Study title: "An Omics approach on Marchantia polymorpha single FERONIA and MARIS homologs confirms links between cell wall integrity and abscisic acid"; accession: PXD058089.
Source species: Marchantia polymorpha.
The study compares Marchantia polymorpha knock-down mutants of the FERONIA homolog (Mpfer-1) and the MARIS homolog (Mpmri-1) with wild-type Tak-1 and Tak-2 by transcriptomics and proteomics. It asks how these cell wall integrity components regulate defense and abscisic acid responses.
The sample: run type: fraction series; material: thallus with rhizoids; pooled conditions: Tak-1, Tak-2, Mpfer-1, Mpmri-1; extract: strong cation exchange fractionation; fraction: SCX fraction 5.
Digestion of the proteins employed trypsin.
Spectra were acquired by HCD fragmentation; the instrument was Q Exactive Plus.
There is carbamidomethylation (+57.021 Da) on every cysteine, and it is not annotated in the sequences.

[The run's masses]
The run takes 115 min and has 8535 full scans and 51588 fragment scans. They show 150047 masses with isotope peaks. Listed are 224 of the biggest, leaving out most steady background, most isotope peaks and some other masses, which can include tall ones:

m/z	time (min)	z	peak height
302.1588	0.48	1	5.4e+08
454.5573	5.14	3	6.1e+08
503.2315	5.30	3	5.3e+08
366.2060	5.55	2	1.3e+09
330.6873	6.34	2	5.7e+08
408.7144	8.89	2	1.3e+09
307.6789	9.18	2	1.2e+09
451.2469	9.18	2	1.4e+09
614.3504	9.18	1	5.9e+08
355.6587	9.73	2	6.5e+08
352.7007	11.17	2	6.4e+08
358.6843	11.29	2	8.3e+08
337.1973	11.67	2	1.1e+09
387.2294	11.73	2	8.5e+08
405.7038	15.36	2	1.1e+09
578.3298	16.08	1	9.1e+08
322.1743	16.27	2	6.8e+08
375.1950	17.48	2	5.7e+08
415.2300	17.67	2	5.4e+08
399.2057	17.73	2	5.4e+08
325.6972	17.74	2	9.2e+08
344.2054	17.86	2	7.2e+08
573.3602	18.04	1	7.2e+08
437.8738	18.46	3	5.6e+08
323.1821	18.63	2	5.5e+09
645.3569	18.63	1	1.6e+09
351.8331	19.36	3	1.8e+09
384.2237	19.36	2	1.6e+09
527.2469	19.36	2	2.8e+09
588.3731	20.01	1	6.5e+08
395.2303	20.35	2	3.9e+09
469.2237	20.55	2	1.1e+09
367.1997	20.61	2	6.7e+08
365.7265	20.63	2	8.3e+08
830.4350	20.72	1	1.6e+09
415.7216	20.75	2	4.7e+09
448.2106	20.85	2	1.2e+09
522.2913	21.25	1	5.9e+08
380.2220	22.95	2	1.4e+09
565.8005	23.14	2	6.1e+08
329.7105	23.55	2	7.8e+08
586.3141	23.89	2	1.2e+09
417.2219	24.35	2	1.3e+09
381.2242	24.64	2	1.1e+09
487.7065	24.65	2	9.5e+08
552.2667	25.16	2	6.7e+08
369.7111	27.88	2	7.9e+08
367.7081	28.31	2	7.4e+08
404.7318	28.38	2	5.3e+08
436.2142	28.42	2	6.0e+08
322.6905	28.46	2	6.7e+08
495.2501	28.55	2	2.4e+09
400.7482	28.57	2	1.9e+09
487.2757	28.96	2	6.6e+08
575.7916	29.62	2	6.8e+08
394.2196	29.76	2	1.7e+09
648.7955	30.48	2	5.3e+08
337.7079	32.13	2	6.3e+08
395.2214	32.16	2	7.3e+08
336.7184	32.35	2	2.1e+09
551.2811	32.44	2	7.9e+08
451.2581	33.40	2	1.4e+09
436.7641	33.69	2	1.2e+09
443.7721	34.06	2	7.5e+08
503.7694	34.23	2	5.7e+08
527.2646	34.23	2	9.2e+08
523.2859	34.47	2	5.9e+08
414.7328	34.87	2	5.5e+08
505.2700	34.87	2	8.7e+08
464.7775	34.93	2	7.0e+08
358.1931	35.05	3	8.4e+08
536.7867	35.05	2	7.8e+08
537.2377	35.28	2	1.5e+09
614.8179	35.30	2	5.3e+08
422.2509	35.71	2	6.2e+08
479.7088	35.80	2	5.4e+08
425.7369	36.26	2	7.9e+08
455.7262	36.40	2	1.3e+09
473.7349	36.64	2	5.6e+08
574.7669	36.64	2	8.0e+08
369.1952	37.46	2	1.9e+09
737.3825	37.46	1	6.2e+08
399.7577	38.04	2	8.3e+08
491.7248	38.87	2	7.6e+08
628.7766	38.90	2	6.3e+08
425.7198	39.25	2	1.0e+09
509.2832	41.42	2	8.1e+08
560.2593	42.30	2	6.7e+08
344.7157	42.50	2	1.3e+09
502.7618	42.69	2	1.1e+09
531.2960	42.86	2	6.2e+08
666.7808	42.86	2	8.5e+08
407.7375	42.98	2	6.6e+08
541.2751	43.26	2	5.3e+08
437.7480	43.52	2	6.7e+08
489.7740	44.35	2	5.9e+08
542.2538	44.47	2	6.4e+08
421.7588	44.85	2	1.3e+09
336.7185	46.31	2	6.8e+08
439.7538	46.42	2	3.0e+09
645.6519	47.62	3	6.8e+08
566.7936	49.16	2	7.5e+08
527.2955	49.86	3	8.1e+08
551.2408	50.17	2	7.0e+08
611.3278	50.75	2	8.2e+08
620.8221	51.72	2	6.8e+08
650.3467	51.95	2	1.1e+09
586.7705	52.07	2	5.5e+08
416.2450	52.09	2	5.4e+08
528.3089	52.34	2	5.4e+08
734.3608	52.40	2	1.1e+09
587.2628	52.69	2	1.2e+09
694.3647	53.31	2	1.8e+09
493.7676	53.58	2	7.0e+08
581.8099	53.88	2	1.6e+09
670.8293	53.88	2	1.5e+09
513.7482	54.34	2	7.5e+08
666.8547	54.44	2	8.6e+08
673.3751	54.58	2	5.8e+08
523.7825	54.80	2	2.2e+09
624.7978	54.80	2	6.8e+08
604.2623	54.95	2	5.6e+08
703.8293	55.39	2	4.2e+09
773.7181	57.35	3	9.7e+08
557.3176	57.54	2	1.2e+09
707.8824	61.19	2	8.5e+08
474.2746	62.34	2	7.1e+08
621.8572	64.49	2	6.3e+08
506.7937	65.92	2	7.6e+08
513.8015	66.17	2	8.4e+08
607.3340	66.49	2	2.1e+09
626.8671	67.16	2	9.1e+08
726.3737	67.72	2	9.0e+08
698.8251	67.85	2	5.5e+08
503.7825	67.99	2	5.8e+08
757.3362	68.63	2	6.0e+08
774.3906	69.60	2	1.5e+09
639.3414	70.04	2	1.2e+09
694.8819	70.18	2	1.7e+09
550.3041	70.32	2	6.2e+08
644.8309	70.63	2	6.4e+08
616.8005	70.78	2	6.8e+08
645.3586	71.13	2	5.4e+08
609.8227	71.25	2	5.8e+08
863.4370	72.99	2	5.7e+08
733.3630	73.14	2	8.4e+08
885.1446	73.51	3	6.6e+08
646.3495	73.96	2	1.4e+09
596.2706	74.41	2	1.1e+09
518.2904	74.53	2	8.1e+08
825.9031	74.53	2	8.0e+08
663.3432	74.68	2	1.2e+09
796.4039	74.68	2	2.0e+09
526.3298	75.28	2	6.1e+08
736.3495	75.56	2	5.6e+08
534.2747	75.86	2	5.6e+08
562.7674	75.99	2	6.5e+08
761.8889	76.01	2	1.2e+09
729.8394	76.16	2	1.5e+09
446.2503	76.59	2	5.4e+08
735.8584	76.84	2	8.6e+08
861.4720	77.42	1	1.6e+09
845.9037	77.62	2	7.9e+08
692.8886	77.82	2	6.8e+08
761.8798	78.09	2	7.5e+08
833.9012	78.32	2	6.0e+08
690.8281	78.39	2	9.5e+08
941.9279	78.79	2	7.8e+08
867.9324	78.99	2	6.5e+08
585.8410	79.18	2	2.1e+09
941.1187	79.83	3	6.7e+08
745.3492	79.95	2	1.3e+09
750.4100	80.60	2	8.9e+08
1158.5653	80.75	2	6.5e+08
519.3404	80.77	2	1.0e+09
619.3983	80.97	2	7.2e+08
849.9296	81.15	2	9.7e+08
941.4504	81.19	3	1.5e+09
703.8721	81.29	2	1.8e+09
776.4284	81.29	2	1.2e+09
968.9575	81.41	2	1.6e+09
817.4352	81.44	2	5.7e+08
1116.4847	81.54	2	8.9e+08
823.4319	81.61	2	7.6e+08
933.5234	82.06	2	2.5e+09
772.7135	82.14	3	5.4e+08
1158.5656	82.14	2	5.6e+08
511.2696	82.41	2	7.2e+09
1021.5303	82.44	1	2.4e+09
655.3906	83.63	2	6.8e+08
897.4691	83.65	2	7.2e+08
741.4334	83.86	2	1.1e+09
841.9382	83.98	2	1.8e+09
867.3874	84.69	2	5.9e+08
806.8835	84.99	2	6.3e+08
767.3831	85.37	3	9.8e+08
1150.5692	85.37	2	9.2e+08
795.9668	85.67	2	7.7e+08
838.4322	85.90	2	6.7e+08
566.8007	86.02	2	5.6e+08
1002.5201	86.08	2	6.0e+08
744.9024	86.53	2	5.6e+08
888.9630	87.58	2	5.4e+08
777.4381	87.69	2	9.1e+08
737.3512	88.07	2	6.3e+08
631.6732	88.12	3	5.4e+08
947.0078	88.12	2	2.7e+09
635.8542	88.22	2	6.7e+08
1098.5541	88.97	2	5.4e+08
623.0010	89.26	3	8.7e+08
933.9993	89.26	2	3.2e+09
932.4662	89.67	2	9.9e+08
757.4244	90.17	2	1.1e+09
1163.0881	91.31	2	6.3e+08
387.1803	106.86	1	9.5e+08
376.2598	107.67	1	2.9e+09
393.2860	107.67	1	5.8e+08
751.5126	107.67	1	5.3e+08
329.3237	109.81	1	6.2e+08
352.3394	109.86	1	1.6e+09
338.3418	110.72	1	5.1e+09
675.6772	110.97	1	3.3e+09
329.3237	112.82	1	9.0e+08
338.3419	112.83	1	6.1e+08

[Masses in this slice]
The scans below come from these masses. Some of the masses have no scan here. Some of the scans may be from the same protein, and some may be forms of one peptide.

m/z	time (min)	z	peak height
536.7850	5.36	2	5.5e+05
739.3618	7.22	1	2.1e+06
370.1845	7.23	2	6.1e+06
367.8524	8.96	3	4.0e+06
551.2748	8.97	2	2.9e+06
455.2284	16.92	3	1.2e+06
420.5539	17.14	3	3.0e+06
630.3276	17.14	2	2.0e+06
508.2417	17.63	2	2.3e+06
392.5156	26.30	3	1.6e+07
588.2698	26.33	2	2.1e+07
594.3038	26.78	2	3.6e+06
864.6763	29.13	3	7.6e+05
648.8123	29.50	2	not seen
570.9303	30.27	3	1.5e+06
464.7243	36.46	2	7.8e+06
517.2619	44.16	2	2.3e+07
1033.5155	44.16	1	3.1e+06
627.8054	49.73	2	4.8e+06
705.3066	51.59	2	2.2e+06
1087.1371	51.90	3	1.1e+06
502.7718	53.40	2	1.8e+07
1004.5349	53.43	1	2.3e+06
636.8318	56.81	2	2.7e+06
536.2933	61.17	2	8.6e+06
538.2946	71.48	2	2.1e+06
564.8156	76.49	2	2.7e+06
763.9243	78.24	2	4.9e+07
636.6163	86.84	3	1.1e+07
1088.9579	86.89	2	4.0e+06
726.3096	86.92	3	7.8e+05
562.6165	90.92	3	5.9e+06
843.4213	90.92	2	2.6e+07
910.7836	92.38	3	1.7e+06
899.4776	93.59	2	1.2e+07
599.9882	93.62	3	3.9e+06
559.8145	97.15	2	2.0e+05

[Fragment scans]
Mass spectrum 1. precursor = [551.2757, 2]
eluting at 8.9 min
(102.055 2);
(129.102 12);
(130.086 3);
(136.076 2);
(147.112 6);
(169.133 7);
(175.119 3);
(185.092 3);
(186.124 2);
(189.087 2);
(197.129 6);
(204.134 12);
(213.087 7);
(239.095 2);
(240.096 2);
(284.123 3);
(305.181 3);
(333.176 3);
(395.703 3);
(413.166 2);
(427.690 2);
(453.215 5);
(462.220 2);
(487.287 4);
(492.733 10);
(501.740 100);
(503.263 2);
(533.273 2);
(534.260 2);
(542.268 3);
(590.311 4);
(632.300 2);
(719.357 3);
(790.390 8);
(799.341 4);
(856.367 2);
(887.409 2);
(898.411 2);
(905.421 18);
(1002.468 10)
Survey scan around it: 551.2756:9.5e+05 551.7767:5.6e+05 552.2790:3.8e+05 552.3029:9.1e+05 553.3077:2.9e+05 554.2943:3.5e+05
Peptide candidates: {"VPDAEKEEGK": 0.99}
Source protein: Protein TIC 100 (AXG93_4273s1270, A0A176VGH9)
Interpreted peaks:
m/z 147.112: y1
m/z 204.134: y2
m/z 333.176: y3
m/z 462.220: y4
m/z 590.311: y5
m/z 719.357: y6
m/z 790.390: y7
m/z 395.703: y7 2+
m/z 905.421: y8
m/z 453.215: y8 2+
m/z 1002.468: y9
m/z 501.740: y9 2+
m/z 197.129: b2
m/z 898.411: b8
m/z 129.102: y1-H2O
m/z 130.086: y1-NH3
m/z 186.124: y2-H2O
m/z 887.409: y8-H2O
m/z 492.733: y9-H2O 2+
m/z 169.133: a2
m/z 542.268: prec-H2O 2+
m/z 185.092: int. PD-CO
m/z 213.087: int. PD
m/z 284.123: int. PDA
m/z 413.166: int. PDAE
m/z 102.055: imm. E

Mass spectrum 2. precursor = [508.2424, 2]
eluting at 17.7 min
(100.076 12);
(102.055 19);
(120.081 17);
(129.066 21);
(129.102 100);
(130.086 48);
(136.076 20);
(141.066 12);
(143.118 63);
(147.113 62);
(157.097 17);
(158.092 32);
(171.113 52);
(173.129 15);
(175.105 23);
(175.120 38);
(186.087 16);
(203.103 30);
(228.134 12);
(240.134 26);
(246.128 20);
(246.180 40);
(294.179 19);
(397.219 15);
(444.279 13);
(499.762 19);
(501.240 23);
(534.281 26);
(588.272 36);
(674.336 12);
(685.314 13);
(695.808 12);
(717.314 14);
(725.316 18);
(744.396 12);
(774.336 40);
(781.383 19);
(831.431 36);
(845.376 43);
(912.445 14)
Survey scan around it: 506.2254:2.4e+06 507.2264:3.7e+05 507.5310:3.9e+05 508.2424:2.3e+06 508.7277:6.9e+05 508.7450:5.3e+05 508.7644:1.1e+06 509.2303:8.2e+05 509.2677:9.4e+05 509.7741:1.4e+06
Peptide candidates: {"GLAGESPNDR": 0.95}
Source protein: S1 motif domain-containing protein (MARPO_0081s0047, A0A2R6WKD0)
Interpreted peaks:
m/z 175.120: y1
m/z 501.240: y4
m/z 588.272: y5
m/z 717.314: y6
m/z 774.336: y7
m/z 845.376: y8
m/z 171.113: b2
m/z 158.092: y1-NH3
m/z 143.118: a2
m/z 102.055: imm. E

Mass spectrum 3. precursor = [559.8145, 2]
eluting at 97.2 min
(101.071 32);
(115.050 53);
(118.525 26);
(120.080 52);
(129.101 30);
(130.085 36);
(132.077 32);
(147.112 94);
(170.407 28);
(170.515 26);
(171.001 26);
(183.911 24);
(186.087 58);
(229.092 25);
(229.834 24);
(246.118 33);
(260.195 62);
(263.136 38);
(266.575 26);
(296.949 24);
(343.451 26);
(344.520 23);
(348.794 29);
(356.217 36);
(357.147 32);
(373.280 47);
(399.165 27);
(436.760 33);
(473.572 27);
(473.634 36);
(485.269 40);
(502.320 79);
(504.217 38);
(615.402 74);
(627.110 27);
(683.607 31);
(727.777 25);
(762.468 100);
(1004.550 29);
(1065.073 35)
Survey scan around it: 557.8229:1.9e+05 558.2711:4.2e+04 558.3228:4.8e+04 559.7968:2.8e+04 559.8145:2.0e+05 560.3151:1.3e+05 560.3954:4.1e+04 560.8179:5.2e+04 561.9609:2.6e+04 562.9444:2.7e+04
Peptide candidates: not identified

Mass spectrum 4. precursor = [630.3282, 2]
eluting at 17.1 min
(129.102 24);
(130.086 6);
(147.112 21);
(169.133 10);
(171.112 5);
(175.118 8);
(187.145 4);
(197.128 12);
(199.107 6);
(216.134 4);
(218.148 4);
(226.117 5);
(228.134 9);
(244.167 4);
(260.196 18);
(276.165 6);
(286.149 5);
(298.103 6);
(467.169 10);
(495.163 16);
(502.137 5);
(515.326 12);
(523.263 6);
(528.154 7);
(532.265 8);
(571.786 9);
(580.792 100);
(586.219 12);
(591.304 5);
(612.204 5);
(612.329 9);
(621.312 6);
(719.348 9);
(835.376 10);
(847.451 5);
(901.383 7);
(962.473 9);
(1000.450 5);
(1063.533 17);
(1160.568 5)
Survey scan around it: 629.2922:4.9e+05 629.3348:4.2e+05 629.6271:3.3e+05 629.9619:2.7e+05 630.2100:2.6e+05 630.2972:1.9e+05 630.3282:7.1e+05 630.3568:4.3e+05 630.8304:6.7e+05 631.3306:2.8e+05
Peptide candidates: {"VPTDKDSQEIK": 0.99}
Source protein: RRM domain-containing protein (Mp_5g17900, A0AAF6BJH8)
Interpreted peaks:
m/z 147.112: y1
m/z 260.196: y2
m/z 719.348: y6
m/z 847.451: y7
m/z 962.473: y8
m/z 1063.533: y9
m/z 532.265: y9 2+
m/z 1160.568: y10
m/z 580.792: y10 2+
m/z 197.128: b2
m/z 1000.450: b9
m/z 129.102: y1-H2O
m/z 130.086: y1-NH3
m/z 523.263: y9-H2O 2+
m/z 571.786: y10-H2O 2+
m/z 169.133: a2
m/z 621.312: prec-H2O 2+
m/z 171.112: int. PT-CO
m/z 199.107: int. PT

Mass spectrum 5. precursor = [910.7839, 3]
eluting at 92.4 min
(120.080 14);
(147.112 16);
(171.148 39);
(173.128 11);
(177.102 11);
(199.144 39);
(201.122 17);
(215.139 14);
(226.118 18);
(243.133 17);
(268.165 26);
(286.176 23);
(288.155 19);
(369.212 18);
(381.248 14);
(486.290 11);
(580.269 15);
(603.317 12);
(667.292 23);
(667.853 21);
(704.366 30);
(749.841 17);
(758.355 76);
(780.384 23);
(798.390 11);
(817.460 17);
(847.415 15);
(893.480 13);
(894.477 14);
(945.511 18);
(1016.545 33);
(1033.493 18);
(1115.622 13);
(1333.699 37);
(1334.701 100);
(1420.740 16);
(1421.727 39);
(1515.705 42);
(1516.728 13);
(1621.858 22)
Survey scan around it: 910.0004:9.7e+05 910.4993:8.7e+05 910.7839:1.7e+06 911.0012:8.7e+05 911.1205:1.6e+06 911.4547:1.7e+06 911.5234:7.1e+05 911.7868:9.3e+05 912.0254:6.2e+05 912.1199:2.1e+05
Peptide candidates: {"ELADAQAVMEEQTAQVAQLTSNLNR": 0.90}
Interpreted peaks:
m/z 603.317: y5
m/z 704.366: y6
m/z 817.460: y7
m/z 945.511: y8
m/z 1016.545: y9
m/z 1115.622: y10
m/z 243.133: b2
m/z 798.390: b8
m/z 780.384: b8-H2O
m/z 215.139: a2
m/z 286.176: a3

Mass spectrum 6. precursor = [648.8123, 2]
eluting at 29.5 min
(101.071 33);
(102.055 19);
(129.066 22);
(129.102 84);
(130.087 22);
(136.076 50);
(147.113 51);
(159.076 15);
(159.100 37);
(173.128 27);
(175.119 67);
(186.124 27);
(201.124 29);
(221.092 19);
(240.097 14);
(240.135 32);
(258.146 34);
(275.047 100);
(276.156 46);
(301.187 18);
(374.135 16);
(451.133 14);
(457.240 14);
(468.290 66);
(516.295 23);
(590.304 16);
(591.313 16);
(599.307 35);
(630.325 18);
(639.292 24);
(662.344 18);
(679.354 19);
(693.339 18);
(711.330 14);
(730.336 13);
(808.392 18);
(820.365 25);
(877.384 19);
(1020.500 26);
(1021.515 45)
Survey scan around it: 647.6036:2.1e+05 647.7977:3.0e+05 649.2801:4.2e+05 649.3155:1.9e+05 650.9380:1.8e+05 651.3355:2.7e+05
Peptide candidates: not identified

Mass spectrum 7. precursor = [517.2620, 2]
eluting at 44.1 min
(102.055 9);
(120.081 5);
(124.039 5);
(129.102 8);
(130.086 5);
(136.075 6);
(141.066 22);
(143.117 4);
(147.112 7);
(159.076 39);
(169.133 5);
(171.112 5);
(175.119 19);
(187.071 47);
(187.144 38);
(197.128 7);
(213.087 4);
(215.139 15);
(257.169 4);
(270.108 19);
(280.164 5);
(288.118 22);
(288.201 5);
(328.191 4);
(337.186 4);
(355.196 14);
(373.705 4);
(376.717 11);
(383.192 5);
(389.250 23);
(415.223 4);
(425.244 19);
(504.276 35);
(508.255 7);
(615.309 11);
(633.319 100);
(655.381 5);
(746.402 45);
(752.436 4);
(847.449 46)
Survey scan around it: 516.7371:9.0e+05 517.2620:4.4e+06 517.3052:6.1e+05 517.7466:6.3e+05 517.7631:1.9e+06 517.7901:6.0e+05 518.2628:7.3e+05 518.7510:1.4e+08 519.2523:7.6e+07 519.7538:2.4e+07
Peptide candidates: {"GETLEDTIR": 0.99}
Source protein: aspartate carbamoyltransferase (AXG93_1275s1060, A0A176VPE6)
Interpreted peaks:
m/z 175.119: y1
m/z 288.201: y2
m/z 389.250: y3
m/z 504.276: y4
m/z 633.319: y5
m/z 746.402: y6
m/z 373.705: y6 2+
m/z 847.449: y7
m/z 187.071: b2
m/z 288.118: b3
m/z 615.309: y5-H2O
m/z 415.223: y7-H2O 2+
m/z 270.108: b3-H2O
m/z 383.192: b4-H2O
m/z 159.076: a2
m/z 508.255: prec-H2O 2+
m/z 187.144: int. TL-CO
m/z 197.128: int. TL-H2O
m/z 215.139: int. TL
m/z 102.055: imm. E

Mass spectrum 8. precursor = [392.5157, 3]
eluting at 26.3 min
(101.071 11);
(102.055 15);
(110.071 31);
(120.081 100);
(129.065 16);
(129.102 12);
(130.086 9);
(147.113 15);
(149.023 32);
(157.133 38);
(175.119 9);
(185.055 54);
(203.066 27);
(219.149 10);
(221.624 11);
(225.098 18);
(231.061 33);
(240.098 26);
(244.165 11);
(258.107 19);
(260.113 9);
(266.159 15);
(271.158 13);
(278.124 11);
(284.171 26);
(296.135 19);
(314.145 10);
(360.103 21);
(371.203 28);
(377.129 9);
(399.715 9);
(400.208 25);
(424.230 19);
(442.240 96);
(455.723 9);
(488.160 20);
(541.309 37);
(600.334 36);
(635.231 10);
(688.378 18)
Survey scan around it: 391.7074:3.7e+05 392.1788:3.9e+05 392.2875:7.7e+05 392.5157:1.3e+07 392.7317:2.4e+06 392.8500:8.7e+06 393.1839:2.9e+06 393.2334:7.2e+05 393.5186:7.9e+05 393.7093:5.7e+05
Peptide candidates: {"DDEQFVASHK": 0.99}
Source protein: Coatomer subunit zeta (AXG93_1052s1250, A0A176VVI2)
Interpreted peaks:
m/z 147.113: y1
m/z 284.171: y2
m/z 371.203: y3
m/z 442.240: y4
m/z 221.624: y4 2+
m/z 541.309: y5
m/z 271.158: y5 2+
m/z 688.378: y6
m/z 231.061: b2
m/z 360.103: b3
m/z 488.160: b4
m/z 635.231: b5
m/z 129.102: y1-H2O
m/z 130.086: y1-NH3
m/z 266.159: y2-H2O
m/z 424.230: y4-H2O
m/z 399.715: y7-H2O 2+
m/z 400.208: y7-NH3 2+
m/z 203.066: a2
m/z 225.098: int. SH
m/z 240.098: int. EQ-H2O
m/z 258.107: int. EQ
m/z 278.124: int. ASH-H2O
m/z 296.135: int. ASH
m/z 101.071: imm. Q
m/z 102.055: imm. E
m/z 110.071: imm. H
m/z 120.081: imm. F

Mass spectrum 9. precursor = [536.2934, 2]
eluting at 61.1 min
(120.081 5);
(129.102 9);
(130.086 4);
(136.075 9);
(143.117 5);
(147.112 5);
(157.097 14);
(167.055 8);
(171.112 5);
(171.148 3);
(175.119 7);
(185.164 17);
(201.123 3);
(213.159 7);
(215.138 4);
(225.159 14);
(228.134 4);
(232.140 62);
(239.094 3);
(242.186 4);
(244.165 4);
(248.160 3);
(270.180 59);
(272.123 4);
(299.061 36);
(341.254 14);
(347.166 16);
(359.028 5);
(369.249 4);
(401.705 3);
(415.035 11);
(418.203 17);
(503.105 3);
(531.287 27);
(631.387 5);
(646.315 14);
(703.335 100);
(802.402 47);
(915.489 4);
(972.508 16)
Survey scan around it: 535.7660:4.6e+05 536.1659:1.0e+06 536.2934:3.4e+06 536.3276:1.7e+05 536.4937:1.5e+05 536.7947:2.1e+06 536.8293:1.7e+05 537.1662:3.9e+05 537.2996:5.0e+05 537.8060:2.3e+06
Peptide candidates: {"VGLVGDLAN[Deamidated]GR": 0.99}
Source protein: aspartate carbamoyltransferase (AXG93_1275s1060, A0A176VPE6)
Interpreted peaks:
m/z 175.119: y1
m/z 232.140: y2
m/z 347.166: y3
m/z 418.203: y4
m/z 531.287: y5
m/z 646.315: y6
m/z 703.335: y7
m/z 802.402: y8
m/z 401.705: y8 2+
m/z 915.489: y9
m/z 972.508: y10
m/z 157.097: b2
m/z 270.180: b3
m/z 369.249: b4
m/z 129.102: a2
m/z 242.186: a3
m/z 341.254: a4
m/z 143.117: int. GL-CO
m/z 171.112: int. GL
m/z 185.164: int. LV-CO
m/z 213.159: int. LV
m/z 272.123: int. VGD

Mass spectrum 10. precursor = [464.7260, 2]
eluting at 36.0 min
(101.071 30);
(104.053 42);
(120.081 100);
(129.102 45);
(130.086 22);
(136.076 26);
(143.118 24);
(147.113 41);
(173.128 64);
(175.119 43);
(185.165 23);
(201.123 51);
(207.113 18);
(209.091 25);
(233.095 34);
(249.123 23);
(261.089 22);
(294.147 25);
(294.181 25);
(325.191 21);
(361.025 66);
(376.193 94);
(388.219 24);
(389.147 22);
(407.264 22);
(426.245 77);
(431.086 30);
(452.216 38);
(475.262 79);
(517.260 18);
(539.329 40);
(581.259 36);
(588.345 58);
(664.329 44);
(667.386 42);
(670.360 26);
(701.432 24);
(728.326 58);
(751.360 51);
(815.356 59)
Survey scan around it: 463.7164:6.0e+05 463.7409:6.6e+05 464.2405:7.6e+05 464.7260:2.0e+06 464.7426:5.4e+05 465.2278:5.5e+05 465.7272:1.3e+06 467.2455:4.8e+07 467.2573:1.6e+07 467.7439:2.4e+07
Peptide candidates: {"LSFESAM[Oxidation]K": 0.99}
Source protein: aspartate carbamoyltransferase (AXG93_1275s1060, A0A176VPE6)
Interpreted peaks:
m/z 147.113: y1
m/z 294.147: y2
m/z 452.216: y4
m/z 581.259: y5
m/z 728.326: y6
m/z 815.356: y7
m/z 201.123: b2
m/z 129.102: y1-H2O
m/z 130.086: y1-NH3
m/z 388.219: y4-CH4SO
m/z 517.260: y5-CH4SO
m/z 664.329: y6-CH4SO
m/z 751.360: y7-CH4SO
m/z 173.128: a2
m/z 104.053: imm. M
m/z 120.081: imm. F
Probably mixed in: MEQLGPPR, 2+, precursor 464.24. Ions: y1 175.119, b2 261.089, b3 389.147, y4 426.245, y5 539.329, y6 667.386

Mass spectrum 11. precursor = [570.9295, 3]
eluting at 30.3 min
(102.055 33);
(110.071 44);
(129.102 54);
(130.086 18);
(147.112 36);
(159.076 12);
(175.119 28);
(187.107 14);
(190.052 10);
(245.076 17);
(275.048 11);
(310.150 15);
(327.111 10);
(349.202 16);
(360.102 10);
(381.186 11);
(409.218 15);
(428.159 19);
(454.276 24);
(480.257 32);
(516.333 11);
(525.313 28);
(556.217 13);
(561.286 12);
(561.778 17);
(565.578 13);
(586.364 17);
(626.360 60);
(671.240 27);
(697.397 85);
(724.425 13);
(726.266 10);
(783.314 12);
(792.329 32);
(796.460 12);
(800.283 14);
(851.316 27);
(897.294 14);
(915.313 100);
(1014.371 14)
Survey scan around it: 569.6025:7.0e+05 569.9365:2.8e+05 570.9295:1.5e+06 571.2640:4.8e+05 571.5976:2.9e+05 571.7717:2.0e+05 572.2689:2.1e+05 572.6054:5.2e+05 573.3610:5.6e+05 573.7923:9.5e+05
Peptide candidates: {"[Acetyl]-M[Oxidation]HTQDEDVATAHVAK": 0.99}
Source protein: Aminotransferase class I/classII large domain-containing protein (AXG93_3410s1020, A0A176W4Y2)
Interpreted peaks:
m/z 147.112: y1
m/z 454.276: y4
m/z 525.313: y5
m/z 626.360: y6
m/z 697.397: y7
m/z 349.202: y7 2+
m/z 796.460: y8
m/z 190.052: b1
m/z 327.111: b2
m/z 428.159: b3
m/z 556.217: b4
m/z 671.240: b5
m/z 800.283: b6
m/z 915.313: b7
m/z 1014.371: b8
m/z 129.102: y1-H2O
m/z 130.086: y1-NH3
m/z 851.316: b7-CH4SO
m/z 897.294: b7-H2O
m/z 245.076: int. DE
m/z 310.150: int. TAH
m/z 360.102: int. DED
m/z 381.186: int. ATAH
m/z 409.218: int. TAHV
m/z 102.055: imm. E
m/z 110.071: imm. H

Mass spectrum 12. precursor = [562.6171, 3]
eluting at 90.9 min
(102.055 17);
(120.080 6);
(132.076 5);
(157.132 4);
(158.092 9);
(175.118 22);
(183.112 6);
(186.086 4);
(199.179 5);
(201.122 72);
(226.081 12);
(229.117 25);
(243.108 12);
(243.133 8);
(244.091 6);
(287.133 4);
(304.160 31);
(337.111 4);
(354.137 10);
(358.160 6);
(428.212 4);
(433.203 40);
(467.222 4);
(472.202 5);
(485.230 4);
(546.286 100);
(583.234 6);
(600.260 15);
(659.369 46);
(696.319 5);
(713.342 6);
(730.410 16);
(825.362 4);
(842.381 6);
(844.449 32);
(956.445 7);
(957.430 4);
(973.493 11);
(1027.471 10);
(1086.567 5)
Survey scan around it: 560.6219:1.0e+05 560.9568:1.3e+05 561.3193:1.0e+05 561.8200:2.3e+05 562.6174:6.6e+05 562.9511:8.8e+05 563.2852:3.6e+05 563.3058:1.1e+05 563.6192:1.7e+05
Peptide candidates: {"DLENQLENALLEER": 0.99}
Source protein: Protein TIC 100 (AXG93_4273s1270, A0A176VGH9)
Interpreted peaks:
m/z 175.118: y1
m/z 304.160: y2
m/z 433.203: y3
m/z 546.286: y4
m/z 659.369: y5
m/z 730.410: y6
m/z 844.449: y7
m/z 973.493: y8
m/z 1086.567: y9
m/z 229.117: b2
m/z 358.160: b3
m/z 472.202: b4
m/z 600.260: b5
m/z 713.342: b6
m/z 842.381: b7
m/z 1027.471: b9
m/z 158.092: y1-NH3
m/z 287.133: y2-NH3
m/z 583.234: b5-NH3
m/z 696.319: b6-NH3
m/z 825.362: b7-NH3
m/z 201.122: a2
m/z 186.086: int. NA
m/z 226.081: int. EN-H2O
m/z 243.108: int. NQ
m/z 243.133: int. LE
m/z 244.091: int. EN
m/z 428.212: int. LENA
m/z 485.230: int. LENQ
m/z 102.055: imm. E

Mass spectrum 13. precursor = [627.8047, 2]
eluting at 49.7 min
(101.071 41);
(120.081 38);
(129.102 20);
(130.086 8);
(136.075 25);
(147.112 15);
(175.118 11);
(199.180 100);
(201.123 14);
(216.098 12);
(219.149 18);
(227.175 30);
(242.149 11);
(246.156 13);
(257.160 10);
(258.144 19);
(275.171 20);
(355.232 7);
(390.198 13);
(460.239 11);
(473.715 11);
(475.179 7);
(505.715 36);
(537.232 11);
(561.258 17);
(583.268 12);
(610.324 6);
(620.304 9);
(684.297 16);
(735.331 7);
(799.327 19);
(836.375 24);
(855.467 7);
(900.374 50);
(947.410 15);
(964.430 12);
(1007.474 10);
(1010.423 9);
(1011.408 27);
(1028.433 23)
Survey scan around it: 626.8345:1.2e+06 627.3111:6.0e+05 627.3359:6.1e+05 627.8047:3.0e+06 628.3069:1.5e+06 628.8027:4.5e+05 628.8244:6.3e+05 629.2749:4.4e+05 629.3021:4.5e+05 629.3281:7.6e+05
Peptide candidates: {"LLQTDFM[Oxidation]DQK": 0.99}
Source protein: Protein TIC 100 (AXG93_4273s1270, A0A176VGH9)
Interpreted peaks:
m/z 147.112: y1
m/z 275.171: y2
m/z 390.198: y3
m/z 537.232: y4
m/z 684.297: y5
m/z 799.327: y6
m/z 900.374: y7
m/z 1028.433: y8
m/z 227.175: b2
m/z 355.232: b3
m/z 129.102: y1-H2O
m/z 130.086: y1-NH3
m/z 257.160: y2-H2O
m/z 258.144: y2-NH3
m/z 620.304: y5-CH4SO
m/z 735.331: y6-CH4SO
m/z 836.375: y7-CH4SO
m/z 964.430: y8-CH4SO
m/z 1010.423: y8-H2O
m/z 1011.408: y8-NH3
m/z 505.715: y8-H2O 2+
m/z 199.180: a2
m/z 242.149: int. LQ
m/z 101.071: imm. Q
m/z 120.081: imm. F

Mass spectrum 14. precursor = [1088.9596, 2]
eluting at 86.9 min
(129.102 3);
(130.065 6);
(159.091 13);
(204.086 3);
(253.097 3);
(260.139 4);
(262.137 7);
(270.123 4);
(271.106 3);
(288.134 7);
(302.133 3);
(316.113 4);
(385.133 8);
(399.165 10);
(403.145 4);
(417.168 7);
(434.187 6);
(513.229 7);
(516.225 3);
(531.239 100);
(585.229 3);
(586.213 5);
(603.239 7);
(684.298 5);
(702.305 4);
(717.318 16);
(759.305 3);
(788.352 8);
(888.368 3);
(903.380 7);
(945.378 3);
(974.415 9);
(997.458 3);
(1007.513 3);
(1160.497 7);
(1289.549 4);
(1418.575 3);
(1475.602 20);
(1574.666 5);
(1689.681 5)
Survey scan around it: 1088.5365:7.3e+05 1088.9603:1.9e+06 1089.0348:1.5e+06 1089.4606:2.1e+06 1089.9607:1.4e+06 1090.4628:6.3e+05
Peptide candidates: {"WTEADVGEEWADAWPGDDK": 0.99}
Source protein: Protein TIC 100 (AXG93_4273s1270, A0A176VGH9)
Interpreted peaks:
m/z 262.137: y2
m/z 434.187: y4
m/z 531.239: y5
m/z 717.318: y6
m/z 788.352: y7
m/z 903.380: y8
m/z 974.415: y9
m/z 1160.497: y10
m/z 1289.549: y11
m/z 1418.575: y12
m/z 1475.602: y13
m/z 1574.666: y14
m/z 1689.681: y15
m/z 945.378: y17 2+
m/z 288.134: b2
m/z 417.168: b3
m/z 603.239: b5
m/z 702.305: b6
m/z 888.368: b8
m/z 129.102: y1-H2O
m/z 513.229: y5-H2O
m/z 270.123: b2-H2O
m/z 399.165: b3-H2O
m/z 585.229: b5-H2O
m/z 684.298: b6-H2O
m/z 260.139: a2
m/z 302.133: int. TEA
m/z 316.113: int. EAD
m/z 385.133: int. PGDD
m/z 159.091: imm. W

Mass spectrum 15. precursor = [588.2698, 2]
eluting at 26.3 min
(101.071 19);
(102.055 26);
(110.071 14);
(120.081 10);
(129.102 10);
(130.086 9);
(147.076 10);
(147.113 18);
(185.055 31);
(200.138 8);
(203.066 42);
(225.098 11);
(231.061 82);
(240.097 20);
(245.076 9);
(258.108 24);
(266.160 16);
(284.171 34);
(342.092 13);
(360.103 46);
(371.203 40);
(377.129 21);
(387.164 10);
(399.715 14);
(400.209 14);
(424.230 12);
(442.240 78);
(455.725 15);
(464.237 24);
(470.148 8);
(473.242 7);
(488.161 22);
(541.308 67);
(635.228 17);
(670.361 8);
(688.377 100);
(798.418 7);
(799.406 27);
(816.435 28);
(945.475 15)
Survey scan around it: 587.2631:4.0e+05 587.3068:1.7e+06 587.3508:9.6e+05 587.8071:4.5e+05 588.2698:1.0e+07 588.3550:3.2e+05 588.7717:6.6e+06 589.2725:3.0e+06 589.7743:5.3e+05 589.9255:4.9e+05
The same neutral mass as scan 8, in a different charge state and at about the same time. Recurring here: scan 8's b4, b5, y1, y2, y3, y4, y5 and y6.
Peptide candidates: {"DDEQFVASHK": 0.99}
Source protein: Coatomer subunit zeta (AXG93_1052s1250, A0A176VVI2)
Interpreted peaks:
m/z 147.113: y1
m/z 284.171: y2
m/z 371.203: y3
m/z 442.240: y4
m/z 541.308: y5
m/z 688.377: y6
m/z 816.435: y7
m/z 945.475: y8
m/z 473.242: y8 2+
m/z 231.061: b2
m/z 360.103: b3
m/z 488.161: b4
m/z 635.228: b5
m/z 129.102: y1-H2O
m/z 130.086: y1-NH3
m/z 266.160: y2-H2O
m/z 424.230: y4-H2O
m/z 670.361: y6-H2O
m/z 798.418: y7-H2O
m/z 799.406: y7-NH3
m/z 399.715: y7-H2O 2+
m/z 400.209: y7-NH3 2+
m/z 464.237: y8-H2O 2+
m/z 342.092: b3-H2O
m/z 470.148: b4-H2O
m/z 203.066: a2
m/z 225.098: int. SH
m/z 240.097: int. EQ-H2O
m/z 245.076: int. DE
m/z 258.108: int. EQ
m/z 101.071: imm. Q
m/z 102.055: imm. E
m/z 110.071: imm. H
m/z 120.081: imm. F

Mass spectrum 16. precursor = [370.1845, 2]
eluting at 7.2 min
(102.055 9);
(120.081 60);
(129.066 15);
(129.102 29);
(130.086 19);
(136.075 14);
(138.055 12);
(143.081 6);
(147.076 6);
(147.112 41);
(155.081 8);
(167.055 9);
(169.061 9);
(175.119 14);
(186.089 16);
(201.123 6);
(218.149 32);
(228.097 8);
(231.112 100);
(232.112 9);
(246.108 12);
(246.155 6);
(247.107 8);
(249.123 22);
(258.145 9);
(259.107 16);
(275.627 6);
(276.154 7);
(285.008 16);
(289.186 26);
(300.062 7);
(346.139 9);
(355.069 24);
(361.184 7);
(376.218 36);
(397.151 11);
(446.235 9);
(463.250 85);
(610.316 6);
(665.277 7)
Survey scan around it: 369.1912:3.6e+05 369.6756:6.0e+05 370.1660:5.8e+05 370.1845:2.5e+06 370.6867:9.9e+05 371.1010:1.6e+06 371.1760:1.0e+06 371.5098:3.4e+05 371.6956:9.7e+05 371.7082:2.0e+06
Peptide candidates: {"EFSSAAK": 0.99}
Source protein: aspartate carbamoyltransferase (AXG93_1275s1060, A0A176VPE6)
Interpreted peaks:
m/z 147.112: y1
m/z 218.149: y2
m/z 289.186: y3
m/z 376.218: y4
m/z 463.250: y5
m/z 610.316: y6
m/z 129.102: y1-H2O
m/z 130.086: y1-NH3
m/z 201.123: y2-NH3
m/z 259.107: b2-H2O
m/z 346.139: b3-H2O
m/z 102.055: a1
m/z 249.123: a2
m/z 143.081: int. AA
m/z 228.097: int. SSA-H2O
m/z 246.108: int. SSA
m/z 120.081: imm. F

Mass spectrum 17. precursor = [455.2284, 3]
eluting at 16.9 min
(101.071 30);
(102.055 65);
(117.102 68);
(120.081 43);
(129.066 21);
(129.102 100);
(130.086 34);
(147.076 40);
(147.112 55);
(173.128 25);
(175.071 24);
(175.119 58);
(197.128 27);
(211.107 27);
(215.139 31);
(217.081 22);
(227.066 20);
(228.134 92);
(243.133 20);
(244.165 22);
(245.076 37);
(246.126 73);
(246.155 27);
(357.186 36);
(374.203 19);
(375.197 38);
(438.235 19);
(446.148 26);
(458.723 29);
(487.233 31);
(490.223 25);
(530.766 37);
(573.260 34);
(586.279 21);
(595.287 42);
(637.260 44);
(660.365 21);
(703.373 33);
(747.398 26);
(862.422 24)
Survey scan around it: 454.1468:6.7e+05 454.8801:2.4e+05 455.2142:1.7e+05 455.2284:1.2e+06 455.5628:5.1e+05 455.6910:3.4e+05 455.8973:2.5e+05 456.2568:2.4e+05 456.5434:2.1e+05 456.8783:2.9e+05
Peptide candidates: unidentified

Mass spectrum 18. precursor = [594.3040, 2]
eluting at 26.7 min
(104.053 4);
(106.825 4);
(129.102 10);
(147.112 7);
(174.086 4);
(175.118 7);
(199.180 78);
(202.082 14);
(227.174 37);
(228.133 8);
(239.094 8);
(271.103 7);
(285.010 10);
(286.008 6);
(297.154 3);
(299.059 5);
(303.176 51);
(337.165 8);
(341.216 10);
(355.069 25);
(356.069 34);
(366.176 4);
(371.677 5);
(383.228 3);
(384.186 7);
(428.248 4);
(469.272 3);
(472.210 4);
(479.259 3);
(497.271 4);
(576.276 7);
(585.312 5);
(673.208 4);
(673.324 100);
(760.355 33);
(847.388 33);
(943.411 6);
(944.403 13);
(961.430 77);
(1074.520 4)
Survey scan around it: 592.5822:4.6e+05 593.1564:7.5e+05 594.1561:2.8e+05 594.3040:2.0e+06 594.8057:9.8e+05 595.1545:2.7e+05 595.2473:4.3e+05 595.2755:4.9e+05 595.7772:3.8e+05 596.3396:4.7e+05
Peptide candidates: {"LLNSSPSADQR": 0.99}
Source protein: histidine kinase (Mp_1g29640, A0AAF6AVM7)
Interpreted peaks:
m/z 175.118: y1
m/z 303.176: y2
m/z 576.276: y5
m/z 673.324: y6
m/z 337.165: y6 2+
m/z 760.355: y7
m/z 847.388: y8
m/z 961.430: y9
m/z 1074.520: y10
m/z 227.174: b2
m/z 341.216: b3
m/z 428.248: b4
m/z 472.210: y4-NH3
m/z 371.677: y7-H2O 2+
m/z 943.411: y9-H2O
m/z 944.403: y9-NH3
m/z 497.271: b5-H2O
m/z 199.180: a2
m/z 174.086: int. NS-CO
m/z 202.082: int. NS
m/z 228.133: int. LN

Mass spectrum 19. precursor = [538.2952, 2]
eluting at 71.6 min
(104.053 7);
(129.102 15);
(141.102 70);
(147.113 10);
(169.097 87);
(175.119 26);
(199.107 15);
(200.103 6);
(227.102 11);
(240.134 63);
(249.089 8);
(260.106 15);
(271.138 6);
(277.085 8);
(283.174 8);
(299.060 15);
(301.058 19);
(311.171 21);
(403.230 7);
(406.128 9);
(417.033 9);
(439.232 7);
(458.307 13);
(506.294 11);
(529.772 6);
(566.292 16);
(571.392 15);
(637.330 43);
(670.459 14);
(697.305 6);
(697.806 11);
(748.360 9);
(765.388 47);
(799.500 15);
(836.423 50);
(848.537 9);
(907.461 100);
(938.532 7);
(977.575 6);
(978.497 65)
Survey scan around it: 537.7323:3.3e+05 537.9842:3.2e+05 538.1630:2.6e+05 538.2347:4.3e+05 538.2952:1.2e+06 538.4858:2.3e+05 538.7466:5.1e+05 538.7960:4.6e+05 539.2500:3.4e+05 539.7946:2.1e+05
Peptide candidates: {"M[Oxidation]EEVLAVLR": 0.90}
Source protein: Phosphoribosyl-AMP cyclohydrolase domain-containing protein (AXG93_2912s1360, A0A176WIX5)
Interpreted peaks:
m/z 175.119: y1
m/z 458.307: y4
m/z 571.392: y5
m/z 670.459: y6
m/z 799.500: y7
m/z 277.085: b2
m/z 406.128: b3
m/z 249.089: a2
m/z 506.294: prec-CH4SO 2+
m/z 104.053: imm. M

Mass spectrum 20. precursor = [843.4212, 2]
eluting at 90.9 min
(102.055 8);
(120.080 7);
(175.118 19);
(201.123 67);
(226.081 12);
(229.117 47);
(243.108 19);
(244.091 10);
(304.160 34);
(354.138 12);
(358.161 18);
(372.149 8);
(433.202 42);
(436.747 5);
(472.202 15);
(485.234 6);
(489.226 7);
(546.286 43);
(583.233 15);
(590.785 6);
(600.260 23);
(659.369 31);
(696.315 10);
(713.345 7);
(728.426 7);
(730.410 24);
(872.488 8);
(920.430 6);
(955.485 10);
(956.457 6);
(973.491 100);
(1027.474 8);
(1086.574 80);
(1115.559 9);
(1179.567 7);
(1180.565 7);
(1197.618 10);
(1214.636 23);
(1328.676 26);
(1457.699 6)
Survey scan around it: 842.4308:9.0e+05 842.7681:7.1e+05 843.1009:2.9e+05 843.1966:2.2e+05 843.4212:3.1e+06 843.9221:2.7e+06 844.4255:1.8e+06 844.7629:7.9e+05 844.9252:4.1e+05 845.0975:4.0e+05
Same neutral mass as scan 12, at another charge and at about the same time. Shared peaks include that scan's y1, y2, y3, y4, y5, y6, y8 and y9.
Peptide candidates: {"DLENQLENALLEER": 0.99}
Source protein: Protein TIC 100 (AXG93_4273s1270, A0A176VGH9)
Interpreted peaks:
m/z 175.118: y1
m/z 304.160: y2
m/z 433.202: y3
m/z 546.286: y4
m/z 659.369: y5
m/z 730.410: y6
m/z 973.491: y8
m/z 1086.574: y9
m/z 1214.636: y10
m/z 1328.676: y11
m/z 229.117: b2
m/z 358.161: b3
m/z 472.202: b4
m/z 600.260: b5
m/z 713.345: b6
m/z 1027.474: b9
m/z 955.485: y8-H2O
m/z 956.457: y8-NH3
m/z 583.233: b5-NH3
m/z 696.315: b6-NH3
m/z 201.123: a2
m/z 226.081: int. EN-H2O
m/z 243.108: int. NQ
m/z 244.091: int. EN
m/z 354.138: int. ENQ-H2O
m/z 372.149: int. ENQ
m/z 485.234: int. LENQ
m/z 102.055: imm. E

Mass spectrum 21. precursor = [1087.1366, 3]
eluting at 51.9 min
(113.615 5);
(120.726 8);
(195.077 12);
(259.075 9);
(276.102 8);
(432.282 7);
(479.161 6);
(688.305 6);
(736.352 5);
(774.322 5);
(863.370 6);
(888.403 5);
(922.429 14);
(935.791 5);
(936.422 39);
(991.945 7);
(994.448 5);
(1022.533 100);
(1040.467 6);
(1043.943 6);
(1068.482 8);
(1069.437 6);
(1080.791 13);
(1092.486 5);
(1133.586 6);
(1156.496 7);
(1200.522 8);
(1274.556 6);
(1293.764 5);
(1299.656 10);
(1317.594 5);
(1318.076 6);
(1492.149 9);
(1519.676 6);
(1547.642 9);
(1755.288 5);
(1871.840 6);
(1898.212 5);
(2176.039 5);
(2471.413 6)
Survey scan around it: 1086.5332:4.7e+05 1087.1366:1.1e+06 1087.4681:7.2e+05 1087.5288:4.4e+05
Peptide candidates: {"QM[Oxidation]YGESFAQNSQPGGLGDHSQTGETNSTADK at M+1": 0.90}
Source protein: histidine kinase (Mp_1g29640, A0AAF6AVM7)
Interpreted peaks:
m/z 736.352: y7
m/z 922.429: y9
m/z 688.305: y13 2+
m/z 1547.642: y15
m/z 774.322: y15 2+
m/z 1871.840: y19
m/z 936.422: y19 2+
m/z 1200.522: y24 2+
m/z 1317.594: y26 2+
m/z 1492.149: y29 2+
m/z 276.102: b2
m/z 991.945: y20-NH3 2+
m/z 1092.486: y22-NH3 2+
m/z 1156.496: y23-NH3 2+
m/z 259.075: b2-NH3
m/z 479.161: b4-NH3
m/z 1080.791: prec-H2O 3+

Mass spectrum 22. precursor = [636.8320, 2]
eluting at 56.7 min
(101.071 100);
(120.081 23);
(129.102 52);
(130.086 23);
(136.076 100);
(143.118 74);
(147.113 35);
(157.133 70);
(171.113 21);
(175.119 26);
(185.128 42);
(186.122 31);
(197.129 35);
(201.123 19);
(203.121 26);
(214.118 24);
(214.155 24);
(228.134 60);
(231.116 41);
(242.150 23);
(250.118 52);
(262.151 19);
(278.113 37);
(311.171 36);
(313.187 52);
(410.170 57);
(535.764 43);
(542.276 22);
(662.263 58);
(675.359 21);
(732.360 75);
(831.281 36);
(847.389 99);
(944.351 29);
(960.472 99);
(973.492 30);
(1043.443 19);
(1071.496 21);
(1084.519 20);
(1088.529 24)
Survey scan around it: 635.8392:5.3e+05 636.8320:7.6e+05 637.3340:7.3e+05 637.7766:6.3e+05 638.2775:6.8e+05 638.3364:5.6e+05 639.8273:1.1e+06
Peptide candidates: {"ALQLDGSELNGR": 0.90}
Source protein: RRM domain-containing protein (Mp_5g17900, A0AAF6BJH8)
Interpreted peaks:
m/z 175.119: y1
m/z 732.360: y7
m/z 847.389: y8
m/z 960.472: y9
m/z 1088.529: y10
m/z 185.128: b2
m/z 313.187: b3
m/z 1071.496: y10-NH3
m/z 535.764: y10-H2O 2+
m/z 157.133: a2
m/z 101.071: imm. Q

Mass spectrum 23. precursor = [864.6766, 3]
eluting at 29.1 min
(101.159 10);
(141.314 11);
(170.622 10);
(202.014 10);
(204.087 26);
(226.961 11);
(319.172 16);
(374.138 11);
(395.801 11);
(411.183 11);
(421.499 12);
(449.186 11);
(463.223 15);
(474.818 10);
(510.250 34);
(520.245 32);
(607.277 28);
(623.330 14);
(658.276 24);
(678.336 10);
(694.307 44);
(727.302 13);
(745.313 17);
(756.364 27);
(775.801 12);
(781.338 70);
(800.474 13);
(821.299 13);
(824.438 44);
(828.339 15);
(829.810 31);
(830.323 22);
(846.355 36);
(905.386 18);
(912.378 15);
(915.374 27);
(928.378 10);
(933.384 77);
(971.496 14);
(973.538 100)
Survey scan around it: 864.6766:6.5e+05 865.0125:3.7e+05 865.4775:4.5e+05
Peptide candidates: {"REDGAESTSPM[Oxidation]EEDEMSSSGGSGSR at M+1": 0.90, "REDGAESTSPMEEDEM[Oxidation]SSSGGSGSR at M+1": 0.10}
Localization is not certain.
Source protein: histidine kinase (Mp_1g29640, A0AAF6AVM7)
Interpreted peaks under the best match:
m/z 319.172: y3
m/z 463.223: y5
m/z 520.245: y6
m/z 607.277: y7
m/z 694.307: y8
m/z 781.338: y9
m/z 912.378: y10
m/z 829.810: y16 2+
m/z 658.276: b6
m/z 745.313: b7
m/z 846.355: b8
m/z 933.384: b9
m/z 775.801: b14 2+
m/z 821.299: y16-NH3 2+
m/z 727.302: b7-H2O
m/z 828.339: b8-H2O
m/z 915.374: b9-H2O
m/z 905.386: a9
m/z 374.138: int. PM[Oxidation]E

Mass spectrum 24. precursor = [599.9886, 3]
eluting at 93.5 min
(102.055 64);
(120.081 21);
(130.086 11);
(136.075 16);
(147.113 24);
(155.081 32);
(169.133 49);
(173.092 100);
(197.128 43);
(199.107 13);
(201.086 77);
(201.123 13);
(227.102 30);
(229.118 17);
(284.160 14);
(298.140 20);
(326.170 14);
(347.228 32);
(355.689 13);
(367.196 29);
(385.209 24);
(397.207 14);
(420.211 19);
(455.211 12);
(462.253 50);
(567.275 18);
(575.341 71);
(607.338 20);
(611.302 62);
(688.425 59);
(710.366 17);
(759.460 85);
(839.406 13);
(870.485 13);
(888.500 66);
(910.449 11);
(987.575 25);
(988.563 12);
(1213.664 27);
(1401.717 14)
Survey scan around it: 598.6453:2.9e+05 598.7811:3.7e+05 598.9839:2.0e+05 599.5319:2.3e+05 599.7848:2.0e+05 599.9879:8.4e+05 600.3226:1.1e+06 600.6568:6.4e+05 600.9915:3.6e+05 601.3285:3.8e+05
Peptide candidates: {"AEPVSTPEVEALLDSIK": 0.99}
Source protein: Phosphoribosyl-AMP cyclohydrolase domain-containing protein (AXG93_2912s1360, A0A176WIX5)
Interpreted peaks:
m/z 147.113: y1
m/z 347.228: y3
m/z 462.253: y4
m/z 575.341: y5
m/z 688.425: y6
m/z 759.460: y7
m/z 888.500: y8
m/z 987.575: y9
m/z 1213.664: y11
m/z 607.338: y11 2+
m/z 201.086: b2
m/z 298.140: b3
m/z 397.207: b4
m/z 910.449: b9
m/z 130.086: y1-NH3
m/z 870.485: y8-H2O
m/z 567.275: b6-H2O
m/z 173.092: a2
m/z 169.133: int. PV-CO
m/z 197.128: int. PV
m/z 199.107: int. TP
m/z 201.123: int. SI
m/z 227.102: int. EP
m/z 229.118: int. EV
m/z 284.160: int. PVS
m/z 326.170: int. EPV
m/z 385.209: int. PVST
m/z 455.211: int. PEVE
m/z 611.302: int. PVSTPE
m/z 102.055: imm. E

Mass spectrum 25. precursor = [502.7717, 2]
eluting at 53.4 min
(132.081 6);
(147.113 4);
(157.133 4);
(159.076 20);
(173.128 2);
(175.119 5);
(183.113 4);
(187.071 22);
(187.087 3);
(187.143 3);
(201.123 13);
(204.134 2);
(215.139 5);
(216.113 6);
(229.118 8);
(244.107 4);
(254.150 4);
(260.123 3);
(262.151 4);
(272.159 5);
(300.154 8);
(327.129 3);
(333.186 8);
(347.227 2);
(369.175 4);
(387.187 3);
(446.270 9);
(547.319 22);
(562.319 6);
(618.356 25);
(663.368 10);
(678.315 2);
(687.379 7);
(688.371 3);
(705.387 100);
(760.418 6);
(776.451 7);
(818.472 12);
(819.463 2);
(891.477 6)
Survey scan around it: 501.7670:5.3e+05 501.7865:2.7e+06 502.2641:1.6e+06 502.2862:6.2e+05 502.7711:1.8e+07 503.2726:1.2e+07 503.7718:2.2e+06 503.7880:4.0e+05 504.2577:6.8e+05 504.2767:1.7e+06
Peptide candidates: {"DAISATLASR": 0.99}
Source protein: Phosphoribosyl-AMP cyclohydrolase domain-containing protein (AXG93_2912s1360, A0A176WIX5)
Interpreted peaks:
m/z 175.119: y1
m/z 262.151: y2
m/z 333.186: y3
m/z 446.270: y4
m/z 547.319: y5
m/z 618.356: y6
m/z 705.387: y7
m/z 818.472: y8
m/z 187.071: b2
m/z 300.154: b3
m/z 387.187: b4
m/z 687.379: y7-H2O
m/z 369.175: b4-H2O
m/z 159.076: a2
m/z 272.159: a3
m/z 173.128: int. IS-CO
m/z 183.113: int. IS-H2O
m/z 187.143: int. TL-CO
m/z 201.123: int. IS
m/z 215.139: int. TL
m/z 260.123: int. SAT
Probably mixed in: IDITGTSIGK, 2+, precursor 502.79. Ions: y1 147.113, y2 204.134, b2 229.118, y6 562.319, y7 663.368, y8 776.451, y9 891.477

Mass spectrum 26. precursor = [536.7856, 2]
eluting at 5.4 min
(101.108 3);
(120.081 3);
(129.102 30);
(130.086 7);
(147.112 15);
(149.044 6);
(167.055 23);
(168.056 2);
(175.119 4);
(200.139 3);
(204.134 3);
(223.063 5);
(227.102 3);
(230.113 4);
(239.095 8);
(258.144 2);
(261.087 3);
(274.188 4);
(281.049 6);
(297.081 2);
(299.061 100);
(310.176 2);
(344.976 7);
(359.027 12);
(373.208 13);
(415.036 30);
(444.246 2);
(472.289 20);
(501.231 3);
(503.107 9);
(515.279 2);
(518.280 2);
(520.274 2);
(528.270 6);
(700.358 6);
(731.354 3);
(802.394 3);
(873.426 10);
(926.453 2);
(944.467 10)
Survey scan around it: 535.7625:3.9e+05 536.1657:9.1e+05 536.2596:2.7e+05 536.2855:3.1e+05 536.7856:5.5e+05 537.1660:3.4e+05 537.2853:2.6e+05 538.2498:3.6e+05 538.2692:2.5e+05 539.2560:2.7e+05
Peptide candidates: {"KAAEKGDPEK": 0.99}
Source protein: RRM domain-containing protein (Mp_5g17900, A0AAF6BJH8)
Interpreted peaks:
m/z 147.112: y1
m/z 373.208: y3
m/z 802.394: y7
m/z 873.426: y8
m/z 944.467: y9
m/z 200.139: b2
m/z 700.358: b7
m/z 926.453: b9
m/z 129.102: y1-H2O
m/z 130.086: y1-NH3
m/z 258.144: y2-H2O
m/z 101.108: a1
m/z 528.270: prec-NH3 2+

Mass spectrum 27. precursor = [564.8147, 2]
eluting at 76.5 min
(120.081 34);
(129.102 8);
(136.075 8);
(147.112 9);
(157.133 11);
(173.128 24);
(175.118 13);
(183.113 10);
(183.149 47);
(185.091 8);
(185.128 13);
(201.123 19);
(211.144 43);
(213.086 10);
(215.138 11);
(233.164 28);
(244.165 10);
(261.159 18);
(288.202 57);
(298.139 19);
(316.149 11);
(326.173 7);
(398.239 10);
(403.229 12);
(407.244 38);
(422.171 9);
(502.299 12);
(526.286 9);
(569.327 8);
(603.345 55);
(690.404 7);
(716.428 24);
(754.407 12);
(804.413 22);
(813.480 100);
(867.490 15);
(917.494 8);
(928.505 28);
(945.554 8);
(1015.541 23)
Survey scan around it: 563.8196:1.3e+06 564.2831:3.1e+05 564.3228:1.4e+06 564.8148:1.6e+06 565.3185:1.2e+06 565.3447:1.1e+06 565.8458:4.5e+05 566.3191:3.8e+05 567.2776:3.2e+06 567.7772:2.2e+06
Peptide candidates: {"LSDPLTVDLR": 0.99}
Source protein: S1 motif domain-containing protein (MARPO_0081s0047, A0A2R6WKD0)
Interpreted peaks:
m/z 175.118: y1
m/z 288.202: y2
m/z 403.229: y3
m/z 502.299: y4
m/z 603.345: y5
m/z 716.428: y6
m/z 813.480: y7
m/z 407.244: y7 2+
m/z 928.505: y8
m/z 1015.541: y9
m/z 201.123: b2
m/z 316.149: b3
m/z 526.286: b5
m/z 398.239: y7-H2O 2+
m/z 183.113: b2-H2O
m/z 298.139: b3-H2O
m/z 173.128: a2
m/z 183.149: int. PL-CO
m/z 185.091: int. DP-CO
m/z 211.144: int. PL
m/z 213.086: int. DP
m/z 215.138: int. LT

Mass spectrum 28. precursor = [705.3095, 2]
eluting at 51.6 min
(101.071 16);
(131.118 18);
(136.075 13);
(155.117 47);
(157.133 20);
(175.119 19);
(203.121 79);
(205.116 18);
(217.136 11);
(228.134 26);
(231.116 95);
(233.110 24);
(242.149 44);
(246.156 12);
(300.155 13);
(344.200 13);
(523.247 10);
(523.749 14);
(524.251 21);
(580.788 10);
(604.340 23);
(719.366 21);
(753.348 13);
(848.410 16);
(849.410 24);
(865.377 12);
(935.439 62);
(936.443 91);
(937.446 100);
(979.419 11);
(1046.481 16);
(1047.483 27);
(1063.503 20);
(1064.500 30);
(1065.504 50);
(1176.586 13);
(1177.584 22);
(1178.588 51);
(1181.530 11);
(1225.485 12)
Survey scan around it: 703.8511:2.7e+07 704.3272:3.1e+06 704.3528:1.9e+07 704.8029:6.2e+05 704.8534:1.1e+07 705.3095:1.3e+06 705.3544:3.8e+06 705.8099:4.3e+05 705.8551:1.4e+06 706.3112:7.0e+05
Peptide candidates: {"AIDMNGEEFNNR": 0.90}
Source protein: RRM domain-containing protein (Mp_5g17900, A0AAF6BJH8)
Interpreted peaks:
m/z 175.119: y1
m/z 865.377: y7
m/z 979.419: y8
m/z 1225.485: y10
m/z 300.155: b3
m/z 157.133: a2

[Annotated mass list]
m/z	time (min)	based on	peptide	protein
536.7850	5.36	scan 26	KAAEKGDPEK	RRM domain-containing protein (A0AAF6BJH8)
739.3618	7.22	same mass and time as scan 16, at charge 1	EFSSAAK	aspartate carbamoyltransferase (A0A176VPE6)
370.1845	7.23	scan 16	EFSSAAK	aspartate carbamoyltransferase (A0A176VPE6)
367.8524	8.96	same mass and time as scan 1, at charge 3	VPDAEKEEGK	Protein TIC 100 (A0A176VGH9)
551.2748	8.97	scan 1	VPDAEKEEGK	Protein TIC 100 (A0A176VGH9)
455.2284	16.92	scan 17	unknown	-
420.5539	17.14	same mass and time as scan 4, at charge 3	VPTDKDSQEIK	RRM domain-containing protein (A0AAF6BJH8)
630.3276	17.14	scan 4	VPTDKDSQEIK	RRM domain-containing protein (A0AAF6BJH8)
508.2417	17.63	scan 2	GLAGESPNDR	S1 motif domain-containing protein (A0A2R6WKD0)
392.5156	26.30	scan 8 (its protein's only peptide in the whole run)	DDEQFVASHK	Coatomer subunit zeta (A0A176VVI2) (rests on one peptide)
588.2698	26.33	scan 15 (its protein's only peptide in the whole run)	DDEQFVASHK	Coatomer subunit zeta (A0A176VVI2) (rests on one peptide)
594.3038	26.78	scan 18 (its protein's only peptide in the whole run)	LLNSSPSADQR	histidine kinase (A0AAF6AVM7) (rests on one peptide)
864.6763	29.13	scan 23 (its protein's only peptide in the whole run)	REDGAESTSPM[Oxidation]EEDEMSSSGGSGSR at M+1 (site uncertain)	histidine kinase (A0AAF6AVM7) (rests on one peptide)
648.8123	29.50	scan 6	unknown	-
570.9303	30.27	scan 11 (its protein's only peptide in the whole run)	[Acetyl]-M[Oxidation]HTQDEDVATAHVAK	Aminotransferase class I/classII large domain-containing protein (A0A176W4Y2) (rests on one peptide)
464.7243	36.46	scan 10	LSFESAM[Oxidation]K	aspartate carbamoyltransferase (A0A176VPE6)
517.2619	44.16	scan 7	GETLEDTIR	aspartate carbamoyltransferase (A0A176VPE6)
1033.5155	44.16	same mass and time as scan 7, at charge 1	GETLEDTIR	aspartate carbamoyltransferase (A0A176VPE6)
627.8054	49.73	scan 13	LLQTDFM[Oxidation]DQK	Protein TIC 100 (A0A176VGH9)
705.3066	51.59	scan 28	AIDMNGEEFNNR	RRM domain-containing protein (A0AAF6BJH8)
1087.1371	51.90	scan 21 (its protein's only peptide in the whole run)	QM[Oxidation]YGESFAQNSQPGGLGDHSQTGETNSTADK at M+1	histidine kinase (A0AAF6AVM7) (rests on one peptide)
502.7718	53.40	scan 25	DAISATLASR	Phosphoribosyl-AMP cyclohydrolase domain-containing protein (A0A176WIX5)
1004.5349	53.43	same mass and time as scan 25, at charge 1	DAISATLASR	Phosphoribosyl-AMP cyclohydrolase domain-containing protein (A0A176WIX5)
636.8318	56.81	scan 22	ALQLDGSELNGR	RRM domain-containing protein (A0AAF6BJH8)
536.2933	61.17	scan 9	VGLVGDLAN[Deamidated]GR	aspartate carbamoyltransferase (A0A176VPE6)
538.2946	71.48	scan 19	M[Oxidation]EEVLAVLR	Phosphoribosyl-AMP cyclohydrolase domain-containing protein (A0A176WIX5)
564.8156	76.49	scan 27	LSDPLTVDLR	S1 motif domain-containing protein (A0A2R6WKD0)
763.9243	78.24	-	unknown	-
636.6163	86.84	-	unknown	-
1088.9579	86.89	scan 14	WTEADVGEEWADAWPGDDK	Protein TIC 100 (A0A176VGH9)
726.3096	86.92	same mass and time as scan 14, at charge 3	WTEADVGEEWADAWPGDDK	Protein TIC 100 (A0A176VGH9)
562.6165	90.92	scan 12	DLENQLENALLEER	Protein TIC 100 (A0A176VGH9)
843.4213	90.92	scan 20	DLENQLENALLEER	Protein TIC 100 (A0A176VGH9)
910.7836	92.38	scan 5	ELADAQAVMEEQTAQVAQLTSNLNR	-
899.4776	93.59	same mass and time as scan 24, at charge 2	AEPVSTPEVEALLDSIK	Phosphoribosyl-AMP cyclohydrolase domain-containing protein (A0A176WIX5)
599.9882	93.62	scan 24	AEPVSTPEVEALLDSIK	Phosphoribosyl-AMP cyclohydrolase domain-containing protein (A0A176WIX5)
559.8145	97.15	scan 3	unknown	-

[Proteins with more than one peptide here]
- Scans 1, 12, 13, 14 and 20: 4 peptides of Protein TIC 100 (AXG93_4273s1270, A0A176VGH9). These scans cover residues 40-49, 133-151, 292-301 and 633-646 of its 908 residues.
- Scans 2 and 27: 2 peptides of S1 motif domain-containing protein (MARPO_0081s0047, A0A2R6WKD0). These scans cover residues 123-132 and 600-609 of its 940 residues.
- Scans 4, 22, 26 and 28: 4 peptides of RRM domain-containing protein (Mp_5g17900, A0AAF6BJH8). These scans cover residues 373-382, 417-427, 1644-1655 and 2075-2086 of its 2143 residues.
- Scans 7, 9, 10 and 16: 4 peptides of aspartate carbamoyltransferase (AXG93_1275s1060, A0A176VPE6). These scans cover residues 142-149, 163-178 and 241-251 of its 393 residues.
- Scans 18, 21 and 23: 3 peptides of histidine kinase (Mp_1g29640, A0AAF6AVM7). These scans cover residues 131-155, 825-855 and 932-942 of its 1117 residues.
- Scans 19, 24 and 25: 3 peptides of Phosphoribosyl-AMP cyclohydrolase domain-containing protein (AXG93_2912s1360, A0A176WIX5). These scans cover residues 78-94, 122-131 and 280-288 of its 308 residues.